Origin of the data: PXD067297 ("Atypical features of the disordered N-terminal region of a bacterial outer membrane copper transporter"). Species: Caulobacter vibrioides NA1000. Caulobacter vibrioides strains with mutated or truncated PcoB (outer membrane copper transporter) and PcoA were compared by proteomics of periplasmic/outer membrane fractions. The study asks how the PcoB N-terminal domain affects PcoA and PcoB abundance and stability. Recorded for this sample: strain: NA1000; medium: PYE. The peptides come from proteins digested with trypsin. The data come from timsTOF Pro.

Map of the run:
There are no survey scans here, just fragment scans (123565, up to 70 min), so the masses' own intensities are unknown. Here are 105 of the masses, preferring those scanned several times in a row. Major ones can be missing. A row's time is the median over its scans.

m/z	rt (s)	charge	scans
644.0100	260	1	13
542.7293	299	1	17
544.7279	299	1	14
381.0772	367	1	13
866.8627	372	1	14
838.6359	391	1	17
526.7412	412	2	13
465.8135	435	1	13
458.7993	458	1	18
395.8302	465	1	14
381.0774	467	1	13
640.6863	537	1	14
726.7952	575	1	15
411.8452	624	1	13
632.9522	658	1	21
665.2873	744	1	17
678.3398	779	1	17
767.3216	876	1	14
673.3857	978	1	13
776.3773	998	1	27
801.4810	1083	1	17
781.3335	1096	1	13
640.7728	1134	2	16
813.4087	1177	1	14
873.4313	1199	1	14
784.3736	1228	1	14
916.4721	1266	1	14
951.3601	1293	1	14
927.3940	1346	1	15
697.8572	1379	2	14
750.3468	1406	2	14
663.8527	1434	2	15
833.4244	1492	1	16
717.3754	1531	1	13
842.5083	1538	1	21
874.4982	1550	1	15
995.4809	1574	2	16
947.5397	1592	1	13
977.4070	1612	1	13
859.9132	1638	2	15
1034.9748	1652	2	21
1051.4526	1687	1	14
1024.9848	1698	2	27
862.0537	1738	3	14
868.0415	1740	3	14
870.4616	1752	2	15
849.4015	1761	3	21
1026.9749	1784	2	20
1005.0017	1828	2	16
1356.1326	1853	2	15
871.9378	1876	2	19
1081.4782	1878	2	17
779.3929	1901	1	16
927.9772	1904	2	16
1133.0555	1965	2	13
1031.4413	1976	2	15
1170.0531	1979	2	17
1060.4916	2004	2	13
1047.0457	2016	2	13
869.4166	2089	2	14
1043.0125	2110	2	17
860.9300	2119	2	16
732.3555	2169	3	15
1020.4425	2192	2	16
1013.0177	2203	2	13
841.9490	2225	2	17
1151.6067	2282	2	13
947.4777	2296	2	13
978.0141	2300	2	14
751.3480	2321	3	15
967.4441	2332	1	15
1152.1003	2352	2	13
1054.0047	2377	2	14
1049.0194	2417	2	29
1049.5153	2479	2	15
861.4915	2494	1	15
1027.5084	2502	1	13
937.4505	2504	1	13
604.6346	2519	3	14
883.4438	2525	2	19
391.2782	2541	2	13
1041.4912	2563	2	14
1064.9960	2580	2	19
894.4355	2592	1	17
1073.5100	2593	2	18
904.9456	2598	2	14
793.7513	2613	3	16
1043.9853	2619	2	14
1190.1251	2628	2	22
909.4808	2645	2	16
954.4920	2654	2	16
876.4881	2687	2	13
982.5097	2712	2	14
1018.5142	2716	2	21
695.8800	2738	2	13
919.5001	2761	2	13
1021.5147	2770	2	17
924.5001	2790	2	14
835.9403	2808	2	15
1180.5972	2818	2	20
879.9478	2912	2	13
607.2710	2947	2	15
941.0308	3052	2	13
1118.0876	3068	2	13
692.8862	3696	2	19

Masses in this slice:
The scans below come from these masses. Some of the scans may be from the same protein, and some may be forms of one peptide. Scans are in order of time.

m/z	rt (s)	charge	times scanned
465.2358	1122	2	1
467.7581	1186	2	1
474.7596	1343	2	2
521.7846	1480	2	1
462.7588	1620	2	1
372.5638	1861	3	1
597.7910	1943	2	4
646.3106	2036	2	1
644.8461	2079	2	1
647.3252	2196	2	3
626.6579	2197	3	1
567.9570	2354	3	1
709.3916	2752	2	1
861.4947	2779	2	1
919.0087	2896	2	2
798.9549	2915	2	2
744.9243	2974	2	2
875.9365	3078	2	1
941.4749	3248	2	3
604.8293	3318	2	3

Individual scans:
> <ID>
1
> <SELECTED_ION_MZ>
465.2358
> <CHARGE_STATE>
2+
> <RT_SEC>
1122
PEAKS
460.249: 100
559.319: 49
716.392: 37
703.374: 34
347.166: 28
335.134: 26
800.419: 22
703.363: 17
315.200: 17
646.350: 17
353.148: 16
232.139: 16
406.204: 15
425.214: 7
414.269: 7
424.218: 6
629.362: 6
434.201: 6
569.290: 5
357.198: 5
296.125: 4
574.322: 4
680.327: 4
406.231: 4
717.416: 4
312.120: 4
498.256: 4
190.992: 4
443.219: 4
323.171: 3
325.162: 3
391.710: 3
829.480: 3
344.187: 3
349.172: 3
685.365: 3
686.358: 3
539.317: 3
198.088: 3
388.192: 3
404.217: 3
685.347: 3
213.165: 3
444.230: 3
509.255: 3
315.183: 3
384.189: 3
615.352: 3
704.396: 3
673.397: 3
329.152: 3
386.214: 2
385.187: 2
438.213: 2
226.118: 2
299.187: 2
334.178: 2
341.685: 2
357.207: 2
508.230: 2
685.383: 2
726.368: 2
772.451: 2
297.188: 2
Candidate peptides: {"EPGSVIDGR": 0.99}
Fragment matches: y2 (232.14), y3-H2O (329.15), y3 (347.17), b4-H2O (353.15), y8-H2O++ (391.71), y4-NH3 (443.22), y4 (460.25), y5 (559.32), int PGSVID (569.29), y6 (646.35), b7-H2O (680.33), y7-H2O (685.37), y7 (703.37), y8 (800.42)

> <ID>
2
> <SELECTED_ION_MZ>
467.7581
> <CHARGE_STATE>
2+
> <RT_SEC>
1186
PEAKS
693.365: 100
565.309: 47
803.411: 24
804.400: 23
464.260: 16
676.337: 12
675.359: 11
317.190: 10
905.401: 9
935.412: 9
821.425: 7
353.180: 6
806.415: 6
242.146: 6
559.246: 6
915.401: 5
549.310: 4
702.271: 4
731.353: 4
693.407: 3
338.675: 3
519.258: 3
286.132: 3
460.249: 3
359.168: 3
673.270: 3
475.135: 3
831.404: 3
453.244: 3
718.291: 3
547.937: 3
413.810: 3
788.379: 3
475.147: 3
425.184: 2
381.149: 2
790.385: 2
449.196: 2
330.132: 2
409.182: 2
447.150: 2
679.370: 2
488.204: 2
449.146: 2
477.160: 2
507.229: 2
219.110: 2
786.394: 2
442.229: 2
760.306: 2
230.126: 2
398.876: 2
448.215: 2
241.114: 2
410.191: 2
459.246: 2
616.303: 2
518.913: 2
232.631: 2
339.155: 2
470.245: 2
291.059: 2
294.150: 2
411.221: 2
Candidate peptides: {"LQQTFAAR": 0.99}
Fragment matches: int FA (219.11), y4++ (232.63), b2 (242.15), y3 (317.19), y6-NH3++ (338.68), b3-NH3 (353.18), y7++ (411.22), int QTFA (448.22), b4-H2O (453.24), precursor-NH3++ (459.25), y4 (464.26), y5 (565.31), y6-H2O (675.36), y6-NH3 (676.34), y6 (693.37), y7-H2O (803.41), y7-NH3 (804.40), y7 (821.43)

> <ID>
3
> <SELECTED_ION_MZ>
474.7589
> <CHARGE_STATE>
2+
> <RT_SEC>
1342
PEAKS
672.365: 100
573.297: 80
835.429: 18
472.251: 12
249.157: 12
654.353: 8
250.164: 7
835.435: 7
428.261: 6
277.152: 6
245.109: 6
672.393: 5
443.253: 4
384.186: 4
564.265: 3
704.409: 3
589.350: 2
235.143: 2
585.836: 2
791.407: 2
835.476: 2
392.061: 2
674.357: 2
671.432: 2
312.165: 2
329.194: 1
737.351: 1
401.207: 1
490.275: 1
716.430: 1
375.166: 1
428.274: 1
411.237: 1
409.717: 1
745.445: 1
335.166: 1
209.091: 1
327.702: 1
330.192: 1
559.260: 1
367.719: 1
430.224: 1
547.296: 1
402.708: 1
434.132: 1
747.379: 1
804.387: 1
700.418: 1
Candidate peptides: {"LYVTARPE": 0.99}
Fragment matches: y2 (245.11), a2 (249.16), b2 (277.15), int TAR (329.19), y3-NH3 (384.19), y3 (401.21), int VTAR (428.26), y4 (472.25), y5 (573.30), y6-H2O (654.35), y6 (672.37), b6 (704.41), y7 (835.43)

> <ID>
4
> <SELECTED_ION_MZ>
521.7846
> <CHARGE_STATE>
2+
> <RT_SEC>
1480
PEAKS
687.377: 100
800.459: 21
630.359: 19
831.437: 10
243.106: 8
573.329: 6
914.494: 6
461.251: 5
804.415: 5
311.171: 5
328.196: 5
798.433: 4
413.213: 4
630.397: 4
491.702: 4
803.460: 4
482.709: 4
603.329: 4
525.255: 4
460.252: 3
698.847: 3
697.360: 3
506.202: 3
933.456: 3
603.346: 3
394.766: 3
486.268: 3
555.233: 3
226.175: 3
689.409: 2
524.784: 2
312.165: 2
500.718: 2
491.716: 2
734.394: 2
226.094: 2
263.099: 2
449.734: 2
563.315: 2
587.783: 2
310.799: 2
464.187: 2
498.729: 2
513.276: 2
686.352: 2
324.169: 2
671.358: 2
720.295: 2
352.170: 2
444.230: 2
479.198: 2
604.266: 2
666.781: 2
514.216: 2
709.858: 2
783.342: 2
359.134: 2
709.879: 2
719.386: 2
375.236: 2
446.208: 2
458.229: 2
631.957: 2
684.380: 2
Candidate peptides: {"AGNIGGIVADR": 0.99}
Fragment matches: b3 (243.11), b5 (413.21), y4 (460.25), y10++ (486.27), precursor-NH3++ (513.28), y5 (573.33), y6 (630.36), y7 (687.38), y8 (800.46), y9 (914.49)

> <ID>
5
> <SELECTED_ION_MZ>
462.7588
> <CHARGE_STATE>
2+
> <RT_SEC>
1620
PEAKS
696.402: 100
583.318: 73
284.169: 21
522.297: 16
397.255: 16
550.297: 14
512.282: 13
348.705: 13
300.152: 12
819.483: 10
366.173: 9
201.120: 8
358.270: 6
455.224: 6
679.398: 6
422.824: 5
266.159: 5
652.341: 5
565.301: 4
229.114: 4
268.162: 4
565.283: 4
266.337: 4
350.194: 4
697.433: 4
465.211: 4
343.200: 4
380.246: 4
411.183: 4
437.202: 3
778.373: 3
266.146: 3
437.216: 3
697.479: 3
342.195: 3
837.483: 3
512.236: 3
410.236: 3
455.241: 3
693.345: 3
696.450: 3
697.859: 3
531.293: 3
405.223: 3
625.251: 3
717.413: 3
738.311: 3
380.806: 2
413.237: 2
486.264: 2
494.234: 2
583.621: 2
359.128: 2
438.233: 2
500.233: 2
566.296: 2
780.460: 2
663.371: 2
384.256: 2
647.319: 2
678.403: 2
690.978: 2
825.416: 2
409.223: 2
Candidate peptides: {"DILADIHK": 0.99}
Fragment matches: a2 (201.12), y2-H2O (266.16), y2 (284.17), int LAD (300.15), y6++ (348.71), int DIH (366.17), y3 (397.26), b4 (413.24), int ADIH (437.22), y4 (512.28), y5-H2O (565.30), y5-NH3 (566.30), y5 (583.32), y6 (696.40)

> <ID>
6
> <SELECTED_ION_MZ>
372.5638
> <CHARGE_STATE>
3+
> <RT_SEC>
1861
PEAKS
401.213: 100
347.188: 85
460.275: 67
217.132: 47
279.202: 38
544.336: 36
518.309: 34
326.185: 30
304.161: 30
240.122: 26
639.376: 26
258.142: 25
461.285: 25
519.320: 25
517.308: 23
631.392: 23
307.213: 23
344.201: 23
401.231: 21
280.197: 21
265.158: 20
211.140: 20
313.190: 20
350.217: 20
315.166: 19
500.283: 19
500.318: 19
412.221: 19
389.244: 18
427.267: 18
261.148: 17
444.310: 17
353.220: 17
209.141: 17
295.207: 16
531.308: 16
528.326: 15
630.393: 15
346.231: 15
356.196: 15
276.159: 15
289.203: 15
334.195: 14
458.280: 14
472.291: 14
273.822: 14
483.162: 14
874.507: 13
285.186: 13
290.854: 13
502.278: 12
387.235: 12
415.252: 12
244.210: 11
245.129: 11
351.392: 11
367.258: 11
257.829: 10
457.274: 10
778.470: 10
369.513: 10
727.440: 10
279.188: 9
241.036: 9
Candidate peptides: {"LKPFVALAEK": 0.98}
Fragment matches: y2-H2O (258.14), y2 (276.16), y3 (347.19), y4 (460.28), y5 (531.31), y6 (630.39), b6-NH3 (639.38), y8 (874.51)

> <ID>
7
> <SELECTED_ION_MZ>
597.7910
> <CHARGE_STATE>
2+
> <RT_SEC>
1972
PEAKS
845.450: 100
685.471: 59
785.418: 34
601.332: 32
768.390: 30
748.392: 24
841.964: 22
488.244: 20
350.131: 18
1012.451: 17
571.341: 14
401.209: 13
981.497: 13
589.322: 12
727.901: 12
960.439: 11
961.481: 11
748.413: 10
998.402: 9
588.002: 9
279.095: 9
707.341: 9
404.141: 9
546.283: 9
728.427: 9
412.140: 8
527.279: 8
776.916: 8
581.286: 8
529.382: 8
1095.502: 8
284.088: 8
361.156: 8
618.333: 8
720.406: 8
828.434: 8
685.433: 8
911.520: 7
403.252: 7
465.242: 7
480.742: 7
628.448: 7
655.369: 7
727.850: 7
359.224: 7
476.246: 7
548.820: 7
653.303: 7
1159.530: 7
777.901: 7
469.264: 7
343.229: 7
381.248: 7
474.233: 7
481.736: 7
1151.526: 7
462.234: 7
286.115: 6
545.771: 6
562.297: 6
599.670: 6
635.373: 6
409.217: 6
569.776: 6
Candidate peptides: {"AYDPFLSPER": 0.99}
Fragment matches: b3 (350.13), y3 (401.21), y8++ (480.74), y4 (488.24), y5 (601.33), b6 (707.34), y6 (748.39), y7-NH3 (828.43), y7 (845.45)

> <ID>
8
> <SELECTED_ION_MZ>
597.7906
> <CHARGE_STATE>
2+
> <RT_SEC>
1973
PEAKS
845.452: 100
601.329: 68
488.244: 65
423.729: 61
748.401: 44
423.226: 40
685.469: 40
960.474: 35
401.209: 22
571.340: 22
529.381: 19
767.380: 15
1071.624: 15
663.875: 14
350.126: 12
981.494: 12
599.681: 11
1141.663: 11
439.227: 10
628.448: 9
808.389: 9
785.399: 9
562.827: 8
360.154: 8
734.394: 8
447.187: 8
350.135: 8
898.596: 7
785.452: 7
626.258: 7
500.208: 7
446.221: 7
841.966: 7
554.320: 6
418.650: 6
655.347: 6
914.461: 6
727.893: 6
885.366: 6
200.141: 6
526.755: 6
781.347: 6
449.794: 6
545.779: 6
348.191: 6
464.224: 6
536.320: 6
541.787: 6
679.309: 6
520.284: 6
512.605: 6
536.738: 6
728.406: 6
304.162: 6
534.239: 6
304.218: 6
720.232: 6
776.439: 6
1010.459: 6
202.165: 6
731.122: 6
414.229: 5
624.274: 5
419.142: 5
The same precursor as scan 7 and at about the same time. Recurring here: that scan's b3, y3, y4, y5, y6 and y7.
Candidate peptides: {"AYDPFLSPER": 0.99}
Fragment matches: y2 (304.16), int FLS (348.19), b3 (350.14), int DPF (360.15), y3 (401.21), y7-H2O++ (414.23), y7++ (423.23), b4 (447.19), y4 (488.24), y5 (601.33), y6 (748.40), y7 (845.45), y8 (960.47)

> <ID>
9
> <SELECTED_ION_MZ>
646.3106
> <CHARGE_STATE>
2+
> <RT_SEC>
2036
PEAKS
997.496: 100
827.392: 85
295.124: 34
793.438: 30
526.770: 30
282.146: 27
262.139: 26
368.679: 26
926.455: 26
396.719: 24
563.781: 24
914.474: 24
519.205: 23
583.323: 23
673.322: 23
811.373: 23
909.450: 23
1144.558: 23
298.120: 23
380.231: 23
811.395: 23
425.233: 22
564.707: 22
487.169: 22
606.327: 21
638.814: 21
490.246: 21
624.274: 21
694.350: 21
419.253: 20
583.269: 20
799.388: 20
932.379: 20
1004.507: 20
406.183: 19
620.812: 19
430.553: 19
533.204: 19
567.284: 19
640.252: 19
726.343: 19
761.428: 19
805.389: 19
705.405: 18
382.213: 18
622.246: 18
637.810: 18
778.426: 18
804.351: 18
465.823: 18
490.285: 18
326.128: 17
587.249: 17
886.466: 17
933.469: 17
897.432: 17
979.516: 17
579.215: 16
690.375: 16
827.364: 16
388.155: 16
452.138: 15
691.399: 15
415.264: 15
Candidate peptides: {"QLVGQGEDVAFE": 0.55}
Fragment matches: y2 (295.12), b4-H2O (380.23), b6 (583.32), precursor-NH3++ (637.81), b7-H2O (694.35), b8 (827.39), b9 (926.46), b10 (997.50), b11 (1144.56)

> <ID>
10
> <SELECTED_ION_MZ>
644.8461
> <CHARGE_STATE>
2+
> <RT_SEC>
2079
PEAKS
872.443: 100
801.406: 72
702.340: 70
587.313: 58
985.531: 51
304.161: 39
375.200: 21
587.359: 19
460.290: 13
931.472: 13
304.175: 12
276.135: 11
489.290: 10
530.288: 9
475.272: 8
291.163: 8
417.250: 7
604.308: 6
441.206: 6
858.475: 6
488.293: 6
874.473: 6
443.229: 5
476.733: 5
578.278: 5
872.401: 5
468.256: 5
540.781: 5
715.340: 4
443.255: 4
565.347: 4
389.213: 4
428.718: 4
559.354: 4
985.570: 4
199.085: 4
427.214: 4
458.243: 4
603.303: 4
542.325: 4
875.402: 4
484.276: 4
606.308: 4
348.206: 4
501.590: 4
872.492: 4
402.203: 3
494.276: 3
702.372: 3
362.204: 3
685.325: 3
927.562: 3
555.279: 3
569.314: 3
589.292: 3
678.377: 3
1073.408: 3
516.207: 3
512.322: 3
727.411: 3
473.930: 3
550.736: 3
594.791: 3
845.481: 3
Candidate peptides: {"GFVIAVDGPAASGK": 0.99}
Fragment matches: y3 (291.16), b3 (304.16), y4 (362.20), b4 (417.25), a5 (460.29), b5 (488.29), y6 (530.29), a6 (559.35), y7-H2O (569.31), y7 (587.31), b6 (587.36), y8-NH3 (685.33), y8 (702.34), b7 (702.37), y9 (801.41), y10 (872.44), y11 (985.53)

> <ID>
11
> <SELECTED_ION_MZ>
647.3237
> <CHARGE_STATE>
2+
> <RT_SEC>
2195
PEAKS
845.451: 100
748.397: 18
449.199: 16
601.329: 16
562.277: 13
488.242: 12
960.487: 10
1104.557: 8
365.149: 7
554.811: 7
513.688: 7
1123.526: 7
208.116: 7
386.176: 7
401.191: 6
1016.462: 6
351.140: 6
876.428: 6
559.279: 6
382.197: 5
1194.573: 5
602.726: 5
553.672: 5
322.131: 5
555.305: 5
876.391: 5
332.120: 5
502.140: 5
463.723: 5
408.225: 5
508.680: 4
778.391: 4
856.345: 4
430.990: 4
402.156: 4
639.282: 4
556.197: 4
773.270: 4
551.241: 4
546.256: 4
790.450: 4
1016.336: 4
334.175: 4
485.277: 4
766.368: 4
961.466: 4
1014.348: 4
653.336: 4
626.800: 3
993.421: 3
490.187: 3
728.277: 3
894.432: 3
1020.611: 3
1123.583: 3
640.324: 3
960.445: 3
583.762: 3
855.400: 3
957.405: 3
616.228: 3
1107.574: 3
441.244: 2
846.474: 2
Against scan 7, the neutral mass is about 99.07 Da heavier. The peaks in common include that scan's y4, y5, y6 and y7. Shifted by that mass: scan 7's b3 to 449.20 (b4 here).
Candidate peptides: {"VAYDPFLSPER": 0.99}
Fragment matches: b3 (334.18), b4 (449.20), y4 (488.24), b5 (546.26), y9++ (562.28), y5 (601.33), y6 (748.40), y7 (845.45), y8 (960.49), y9 (1123.53), y10 (1194.57)

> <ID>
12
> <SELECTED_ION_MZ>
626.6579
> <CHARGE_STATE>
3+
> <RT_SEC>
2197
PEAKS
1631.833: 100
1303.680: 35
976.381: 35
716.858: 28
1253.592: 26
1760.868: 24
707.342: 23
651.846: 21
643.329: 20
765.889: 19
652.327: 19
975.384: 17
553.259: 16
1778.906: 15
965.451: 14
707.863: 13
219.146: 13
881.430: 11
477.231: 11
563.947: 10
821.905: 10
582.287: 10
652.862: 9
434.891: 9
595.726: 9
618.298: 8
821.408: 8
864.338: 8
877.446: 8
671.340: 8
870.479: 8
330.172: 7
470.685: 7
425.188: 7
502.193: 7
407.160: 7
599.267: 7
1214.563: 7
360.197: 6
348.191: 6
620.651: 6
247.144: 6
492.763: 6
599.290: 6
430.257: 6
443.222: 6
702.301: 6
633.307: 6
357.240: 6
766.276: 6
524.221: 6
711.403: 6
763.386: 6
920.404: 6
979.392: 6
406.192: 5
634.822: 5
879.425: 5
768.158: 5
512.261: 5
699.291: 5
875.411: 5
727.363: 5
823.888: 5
Candidate peptides: {"VFTVEPAKENPLFGSDK": 0.99}
Fragment matches: a2 (219.15), b2 (247.14), b3 (348.19), y4 (406.19), int AKEN (443.22), int FTVE (477.23), b9-NH3++ (492.76), y5 (553.26), precursor-H2O+++ (620.65), y12-NH3++ (643.33), y12++ (651.85), y13-H2O++ (707.34), y7 (763.39), y14++ (765.89), y8 (877.45), y16-NH3++ (881.43), y15 (1631.83), y16-H2O (1760.87), y16 (1778.91)

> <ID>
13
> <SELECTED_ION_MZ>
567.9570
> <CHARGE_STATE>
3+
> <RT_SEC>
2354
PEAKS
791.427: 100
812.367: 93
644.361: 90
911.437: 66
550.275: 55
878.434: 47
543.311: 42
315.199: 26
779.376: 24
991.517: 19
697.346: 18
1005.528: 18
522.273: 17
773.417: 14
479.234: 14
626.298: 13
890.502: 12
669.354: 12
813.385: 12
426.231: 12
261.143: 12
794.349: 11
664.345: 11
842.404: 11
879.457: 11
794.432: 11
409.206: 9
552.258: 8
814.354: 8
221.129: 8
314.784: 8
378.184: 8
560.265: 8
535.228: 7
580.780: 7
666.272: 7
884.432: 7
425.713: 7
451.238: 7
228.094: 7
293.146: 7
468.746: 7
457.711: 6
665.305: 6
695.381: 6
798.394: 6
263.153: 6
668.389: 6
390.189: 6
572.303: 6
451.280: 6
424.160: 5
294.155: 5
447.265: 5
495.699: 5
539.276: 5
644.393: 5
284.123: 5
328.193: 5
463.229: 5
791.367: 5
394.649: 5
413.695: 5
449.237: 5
Candidate peptides: {"GHVGGAAFDVFTVEPAK": 0.99}
Fragment matches: y5-H2O++ (263.15), b3 (294.16), y3 (315.20), b5-H2O (390.19), y4-H2O (426.23), a6 (451.24), b6 (479.23), y5 (543.31), b7 (550.28), y6 (644.36), b8 (697.35), y7-H2O (773.42), y7 (791.43), b9-H2O (794.35), b9 (812.37), y8 (890.50), b10 (911.44), y9 (1005.53)

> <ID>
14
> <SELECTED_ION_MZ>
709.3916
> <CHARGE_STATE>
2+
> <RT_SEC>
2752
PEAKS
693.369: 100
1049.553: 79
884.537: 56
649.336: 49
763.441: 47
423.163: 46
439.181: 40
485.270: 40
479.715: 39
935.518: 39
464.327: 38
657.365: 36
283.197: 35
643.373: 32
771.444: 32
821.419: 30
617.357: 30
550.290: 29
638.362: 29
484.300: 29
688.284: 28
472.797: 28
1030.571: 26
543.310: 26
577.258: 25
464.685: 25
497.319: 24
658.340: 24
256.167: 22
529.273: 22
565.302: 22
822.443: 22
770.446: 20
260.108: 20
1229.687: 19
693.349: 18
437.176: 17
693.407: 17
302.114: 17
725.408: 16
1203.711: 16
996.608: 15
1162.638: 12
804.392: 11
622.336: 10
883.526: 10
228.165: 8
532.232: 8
Relative to scan 2, this peptide measures about 483.27 Da heavier. The peaks in common include scan 2's y5, y6 and y7. Shifted by that mass: that scan's b2 to 725.41 (b7 here).
Candidate peptides: {"AALLDLQQTFAAR": 0.99}
Fragment matches: b3 (256.17), y5 (565.30), y11++ (638.36), y6 (693.37), b7 (725.41), y7-NH3 (804.39), y7 (821.42), y9 (1049.55), y10 (1162.64)

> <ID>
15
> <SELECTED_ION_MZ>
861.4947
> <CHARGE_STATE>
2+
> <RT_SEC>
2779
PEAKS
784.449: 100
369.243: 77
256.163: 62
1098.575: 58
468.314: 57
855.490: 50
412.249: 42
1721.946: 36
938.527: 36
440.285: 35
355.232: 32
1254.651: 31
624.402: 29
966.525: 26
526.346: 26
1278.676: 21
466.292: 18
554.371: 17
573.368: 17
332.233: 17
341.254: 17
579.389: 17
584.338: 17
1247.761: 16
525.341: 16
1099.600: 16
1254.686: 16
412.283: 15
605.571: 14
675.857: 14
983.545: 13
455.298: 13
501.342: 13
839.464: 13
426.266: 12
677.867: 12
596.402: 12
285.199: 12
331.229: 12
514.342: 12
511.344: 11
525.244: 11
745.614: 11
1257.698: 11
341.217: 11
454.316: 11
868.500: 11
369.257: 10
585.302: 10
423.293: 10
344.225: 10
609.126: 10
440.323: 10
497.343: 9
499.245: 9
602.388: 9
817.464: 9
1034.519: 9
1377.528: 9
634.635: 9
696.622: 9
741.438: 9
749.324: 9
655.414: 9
Candidate peptides: {"AIALVGVDQAPDAGLLAK": 0.99}
Fragment matches: b3 (256.16), y3 (331.23), int ALVG (341.22), a4 (341.25), int AGLL (355.23), b4 (369.24), a5 (440.32), b5 (468.31), a6 (497.34), y5 (501.34), b6 (525.34), b7 (624.40), y8 (784.45), y17-NH3++ (817.46), y9 (855.49), b10 (938.53), y10-NH3 (966.53), y10 (983.55), y11 (1098.58), y13 (1254.69), b14 (1278.68)

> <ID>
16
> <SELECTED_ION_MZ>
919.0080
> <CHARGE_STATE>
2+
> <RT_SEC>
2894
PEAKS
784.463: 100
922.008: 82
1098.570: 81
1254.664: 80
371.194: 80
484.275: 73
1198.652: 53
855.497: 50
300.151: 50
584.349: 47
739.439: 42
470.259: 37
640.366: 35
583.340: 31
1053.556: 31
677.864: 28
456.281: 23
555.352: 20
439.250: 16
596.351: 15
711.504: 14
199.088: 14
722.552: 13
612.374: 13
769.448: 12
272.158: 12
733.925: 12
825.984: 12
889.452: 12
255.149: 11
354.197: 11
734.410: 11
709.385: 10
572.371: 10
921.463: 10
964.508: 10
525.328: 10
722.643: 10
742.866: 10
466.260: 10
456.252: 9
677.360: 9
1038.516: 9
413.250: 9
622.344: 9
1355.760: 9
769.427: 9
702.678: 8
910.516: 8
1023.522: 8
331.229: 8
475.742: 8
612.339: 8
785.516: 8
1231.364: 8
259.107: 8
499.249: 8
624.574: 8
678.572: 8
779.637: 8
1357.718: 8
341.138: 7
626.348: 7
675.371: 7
Compared with scan 15, this peptide measures about 115.03 Da heavier. The peaks in common include scan 15's y3, y8, y9, y11 and y13. Moved by the same mass: scan 15's b3 to 371.19 (b4 here), b4 to 484.28 (b5 here), b5 to 583.34 (b6 here), b6 to 640.37 (b7 here), b7 to 739.44 (b8 here).
Candidate peptides: {"DAIALVGVDQAPDAGLLAK": 0.99}
Fragment matches: a3 (272.16), b3 (300.15), y3 (331.23), b4 (371.19), a5 (456.28), b5-H2O (466.26), b5 (484.28), y6-NH3 (555.35), y6 (572.37), b6 (583.34), a7 (612.37), b7-H2O (622.34), b7 (640.37), y14++ (677.36), y15++ (733.93), b8 (739.44), y16++ (769.43), y8 (784.46), y17++ (825.98), y9 (855.50), b10-H2O (964.51), b11 (1053.56), y11 (1098.57), y13 (1254.66)

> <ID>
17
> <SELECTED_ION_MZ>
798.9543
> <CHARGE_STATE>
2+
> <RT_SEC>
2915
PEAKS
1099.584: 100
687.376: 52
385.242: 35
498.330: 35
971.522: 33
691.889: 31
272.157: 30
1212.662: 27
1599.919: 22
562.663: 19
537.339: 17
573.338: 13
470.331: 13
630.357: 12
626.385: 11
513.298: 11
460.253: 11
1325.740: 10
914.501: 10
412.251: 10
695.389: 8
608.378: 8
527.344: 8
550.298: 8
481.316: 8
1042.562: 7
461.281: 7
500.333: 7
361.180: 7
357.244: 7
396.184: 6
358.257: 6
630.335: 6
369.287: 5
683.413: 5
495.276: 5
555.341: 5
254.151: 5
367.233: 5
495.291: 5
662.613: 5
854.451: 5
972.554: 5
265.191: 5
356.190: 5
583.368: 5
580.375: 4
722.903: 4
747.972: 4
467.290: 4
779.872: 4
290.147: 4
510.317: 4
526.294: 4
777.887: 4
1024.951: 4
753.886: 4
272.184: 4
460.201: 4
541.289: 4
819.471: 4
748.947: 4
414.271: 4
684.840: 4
Compared with scan 4, this peptide measures about 554.34 Da heavier. The peaks in common include that scan's y4, y5, y6, y7 and y9.
Candidate peptides: {"TLGLIGAGNIGGIVADR": 0.99}
Fragment matches: b3-H2O (254.15), b3 (272.16), y2 (290.15), int AGNI (356.19), y3 (361.18), b4-H2O (367.23), b4 (385.24), y4 (460.25), a5 (470.33), b5 (498.33), b6-H2O (537.34), y12-H2O++ (541.29), y12++ (550.30), b6 (555.34), y5 (573.34), b7-H2O (608.38), b7 (626.39), y6 (630.36), b8 (683.41), y7 (687.38), y15++ (691.89), y9 (914.50), y10 (971.52), y11 (1042.56), y12 (1099.58), y13 (1212.66), y14 (1325.74)

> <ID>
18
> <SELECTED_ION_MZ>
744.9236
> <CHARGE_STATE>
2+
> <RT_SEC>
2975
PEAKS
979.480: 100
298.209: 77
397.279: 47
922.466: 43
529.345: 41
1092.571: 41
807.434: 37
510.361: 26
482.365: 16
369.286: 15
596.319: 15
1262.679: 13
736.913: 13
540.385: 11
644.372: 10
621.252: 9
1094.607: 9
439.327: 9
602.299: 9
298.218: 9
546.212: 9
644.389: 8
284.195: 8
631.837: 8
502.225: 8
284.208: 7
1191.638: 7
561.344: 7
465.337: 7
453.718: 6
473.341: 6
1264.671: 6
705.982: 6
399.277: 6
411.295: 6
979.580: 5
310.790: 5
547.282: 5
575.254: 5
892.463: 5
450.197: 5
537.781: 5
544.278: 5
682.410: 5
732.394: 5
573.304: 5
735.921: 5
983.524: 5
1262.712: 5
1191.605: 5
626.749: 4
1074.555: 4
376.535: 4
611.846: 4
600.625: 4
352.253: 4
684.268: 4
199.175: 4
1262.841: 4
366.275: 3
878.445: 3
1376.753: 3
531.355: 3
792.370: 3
Candidate peptides: {"LIAVIGDYDGIAIR": 0.99}
Fragment matches: int IAV (284.20), b3 (298.21), a4 (369.29), b4 (397.28), a5 (482.37), b5 (510.36), y5 (529.35), y10-H2O++ (537.78), y11++ (596.32), y12++ (631.84), y6 (644.37), b7 (682.41), precursor-H2O++ (735.92), y7 (807.43), y8 (922.47), y9 (979.48), y10-H2O (1074.56), y10 (1092.57), y11 (1191.64), y12 (1262.68)

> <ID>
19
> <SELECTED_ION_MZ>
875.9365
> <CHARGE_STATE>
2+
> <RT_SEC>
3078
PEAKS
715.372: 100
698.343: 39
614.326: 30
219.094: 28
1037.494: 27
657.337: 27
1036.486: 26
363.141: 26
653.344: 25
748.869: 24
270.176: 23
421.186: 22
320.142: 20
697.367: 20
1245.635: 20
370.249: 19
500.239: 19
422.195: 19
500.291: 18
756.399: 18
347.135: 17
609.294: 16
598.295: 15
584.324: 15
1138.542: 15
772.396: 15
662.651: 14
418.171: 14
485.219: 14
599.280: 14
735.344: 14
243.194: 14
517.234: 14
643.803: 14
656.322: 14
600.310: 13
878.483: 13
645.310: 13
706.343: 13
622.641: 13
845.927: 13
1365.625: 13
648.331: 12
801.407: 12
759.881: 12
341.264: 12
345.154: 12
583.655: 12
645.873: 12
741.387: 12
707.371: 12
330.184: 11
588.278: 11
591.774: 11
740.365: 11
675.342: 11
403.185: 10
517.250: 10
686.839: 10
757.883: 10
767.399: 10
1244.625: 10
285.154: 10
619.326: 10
Candidate peptides: {"GIVVMNTPFGNSITTAE": 0.99}
Fragment matches: y2 (219.09), b3 (270.18), y3 (320.14), int VMN (345.15), int MNT (347.14), y4-H2O (403.19), y4 (421.19), b5 (500.29), b6 (614.33), b7-H2O (697.37), b7-NH3 (698.34), b7 (715.37), y7 (735.34), y10 (1036.49), y10 13C (1037.49)

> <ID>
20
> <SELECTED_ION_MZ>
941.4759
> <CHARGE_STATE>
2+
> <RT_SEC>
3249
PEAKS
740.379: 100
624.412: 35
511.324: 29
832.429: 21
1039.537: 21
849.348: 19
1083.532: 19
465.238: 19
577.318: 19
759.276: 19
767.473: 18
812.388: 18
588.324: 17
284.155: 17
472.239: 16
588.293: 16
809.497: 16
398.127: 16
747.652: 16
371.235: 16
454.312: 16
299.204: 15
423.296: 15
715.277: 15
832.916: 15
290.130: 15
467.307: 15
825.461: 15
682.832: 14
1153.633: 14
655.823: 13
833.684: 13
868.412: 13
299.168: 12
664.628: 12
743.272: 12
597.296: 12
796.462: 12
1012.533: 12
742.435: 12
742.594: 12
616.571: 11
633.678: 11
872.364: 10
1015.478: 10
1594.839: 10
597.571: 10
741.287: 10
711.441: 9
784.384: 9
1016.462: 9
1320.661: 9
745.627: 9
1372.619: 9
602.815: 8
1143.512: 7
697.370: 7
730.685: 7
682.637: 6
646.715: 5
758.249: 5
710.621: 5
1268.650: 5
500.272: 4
Candidate peptides: {"AVGVAILDGAGDLDDPIAAE": 0.90}
Fragment matches: y3 (290.13), y5 (500.27), b6 (511.32), y6-H2O (597.30), b7 (624.41), b9 (796.46), y10 (1015.48), b12 (1039.54), y12 (1143.51)

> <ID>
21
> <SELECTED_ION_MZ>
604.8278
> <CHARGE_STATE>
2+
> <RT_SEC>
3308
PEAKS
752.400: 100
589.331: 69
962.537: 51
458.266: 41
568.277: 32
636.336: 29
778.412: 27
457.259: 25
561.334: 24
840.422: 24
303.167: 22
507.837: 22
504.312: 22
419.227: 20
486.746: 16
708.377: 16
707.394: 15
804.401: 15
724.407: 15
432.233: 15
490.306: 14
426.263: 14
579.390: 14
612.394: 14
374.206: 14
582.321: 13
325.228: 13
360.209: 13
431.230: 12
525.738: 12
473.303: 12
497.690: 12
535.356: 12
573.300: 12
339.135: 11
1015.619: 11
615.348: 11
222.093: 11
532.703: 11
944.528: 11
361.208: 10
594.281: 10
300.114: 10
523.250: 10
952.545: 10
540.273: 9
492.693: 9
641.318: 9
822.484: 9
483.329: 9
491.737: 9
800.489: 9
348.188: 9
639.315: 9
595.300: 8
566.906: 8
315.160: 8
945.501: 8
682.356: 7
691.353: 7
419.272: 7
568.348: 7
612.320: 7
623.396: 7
Candidate peptides: {"LAALYGYPLLD": 0.98}
Fragment matches: y3 (360.21), int YPL (374.21), int AALY (419.23), int GYPL (431.23), y4 (457.26), b6 (589.33), a7 (724.41), b7 (752.40), y7 (840.42), b9-H2O (944.53), b9 (962.54)

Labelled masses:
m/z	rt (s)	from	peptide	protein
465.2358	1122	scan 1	EPGSVIDGR	cmk
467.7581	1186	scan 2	LQQTFAAR	cmk
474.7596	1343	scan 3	LYVTARPE	cmk
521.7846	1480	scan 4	AGNIGGIVADR	D-3-phosphoglycerate dehydrogenase (A0A0H3CCT7)
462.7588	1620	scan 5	DILADIHK	cmk
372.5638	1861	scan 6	LKPFVALAEK	D-3-phosphoglycerate dehydrogenase (A0A0H3CCT7)
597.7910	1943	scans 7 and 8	AYDPFLSPER	D-3-phosphoglycerate dehydrogenase (A0A0H3CCT7)
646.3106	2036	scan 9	QLVGQGEDVAFE (uncertain)	cmk, if the peptide is right
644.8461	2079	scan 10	GFVIAVDGPAASGK	cmk
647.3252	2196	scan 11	VAYDPFLSPER	D-3-phosphoglycerate dehydrogenase (A0A0H3CCT7)
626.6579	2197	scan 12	VFTVEPAKENPLFGSDK	D-3-phosphoglycerate dehydrogenase (A0A0H3CCT7)
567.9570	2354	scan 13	GHVGGAAFDVFTVEPAK	D-3-phosphoglycerate dehydrogenase (A0A0H3CCT7)
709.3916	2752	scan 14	AALLDLQQTFAAR	cmk
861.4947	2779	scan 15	AIALVGVDQAPDAGLLAK	D-3-phosphoglycerate dehydrogenase (A0A0H3CCT7)
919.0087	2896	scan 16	DAIALVGVDQAPDAGLLAK	D-3-phosphoglycerate dehydrogenase (A0A0H3CCT7)
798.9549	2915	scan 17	TLGLIGAGNIGGIVADR	D-3-phosphoglycerate dehydrogenase (A0A0H3CCT7)
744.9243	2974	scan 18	LIAVIGDYDGIAIR	D-3-phosphoglycerate dehydrogenase (A0A0H3CCT7)
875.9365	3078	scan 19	GIVVMNTPFGNSITTAE	D-3-phosphoglycerate dehydrogenase (A0A0H3CCT7)
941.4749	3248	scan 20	AVGVAILDGAGDLDDPIAAE	cmk
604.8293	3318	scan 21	LAALYGYPLLD	cmk

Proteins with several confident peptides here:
- Scans 1, 2, 3, 5, 10, 14, 20 and 21: 8 peptides of Cytidylate kinase (cmk, B8H6A7). These scans cover residues 2-15, 22-32, 39-58, 94-115, 129-136 and 157-164 of its 213 residues. Scan 9 may belong here too.
- Scans 4, 6, 7, 8, 11, 12, 13, 15, 16, 17, 18 and 19: 11 peptides of D-3-phosphoglycerate dehydrogenase (CCNA_03322, A0A0H3CCT7). These scans cover residues 38-51, 89-105, 144-160, 169-179, 249-274, 326-335 and 493-511 of its 526 residues.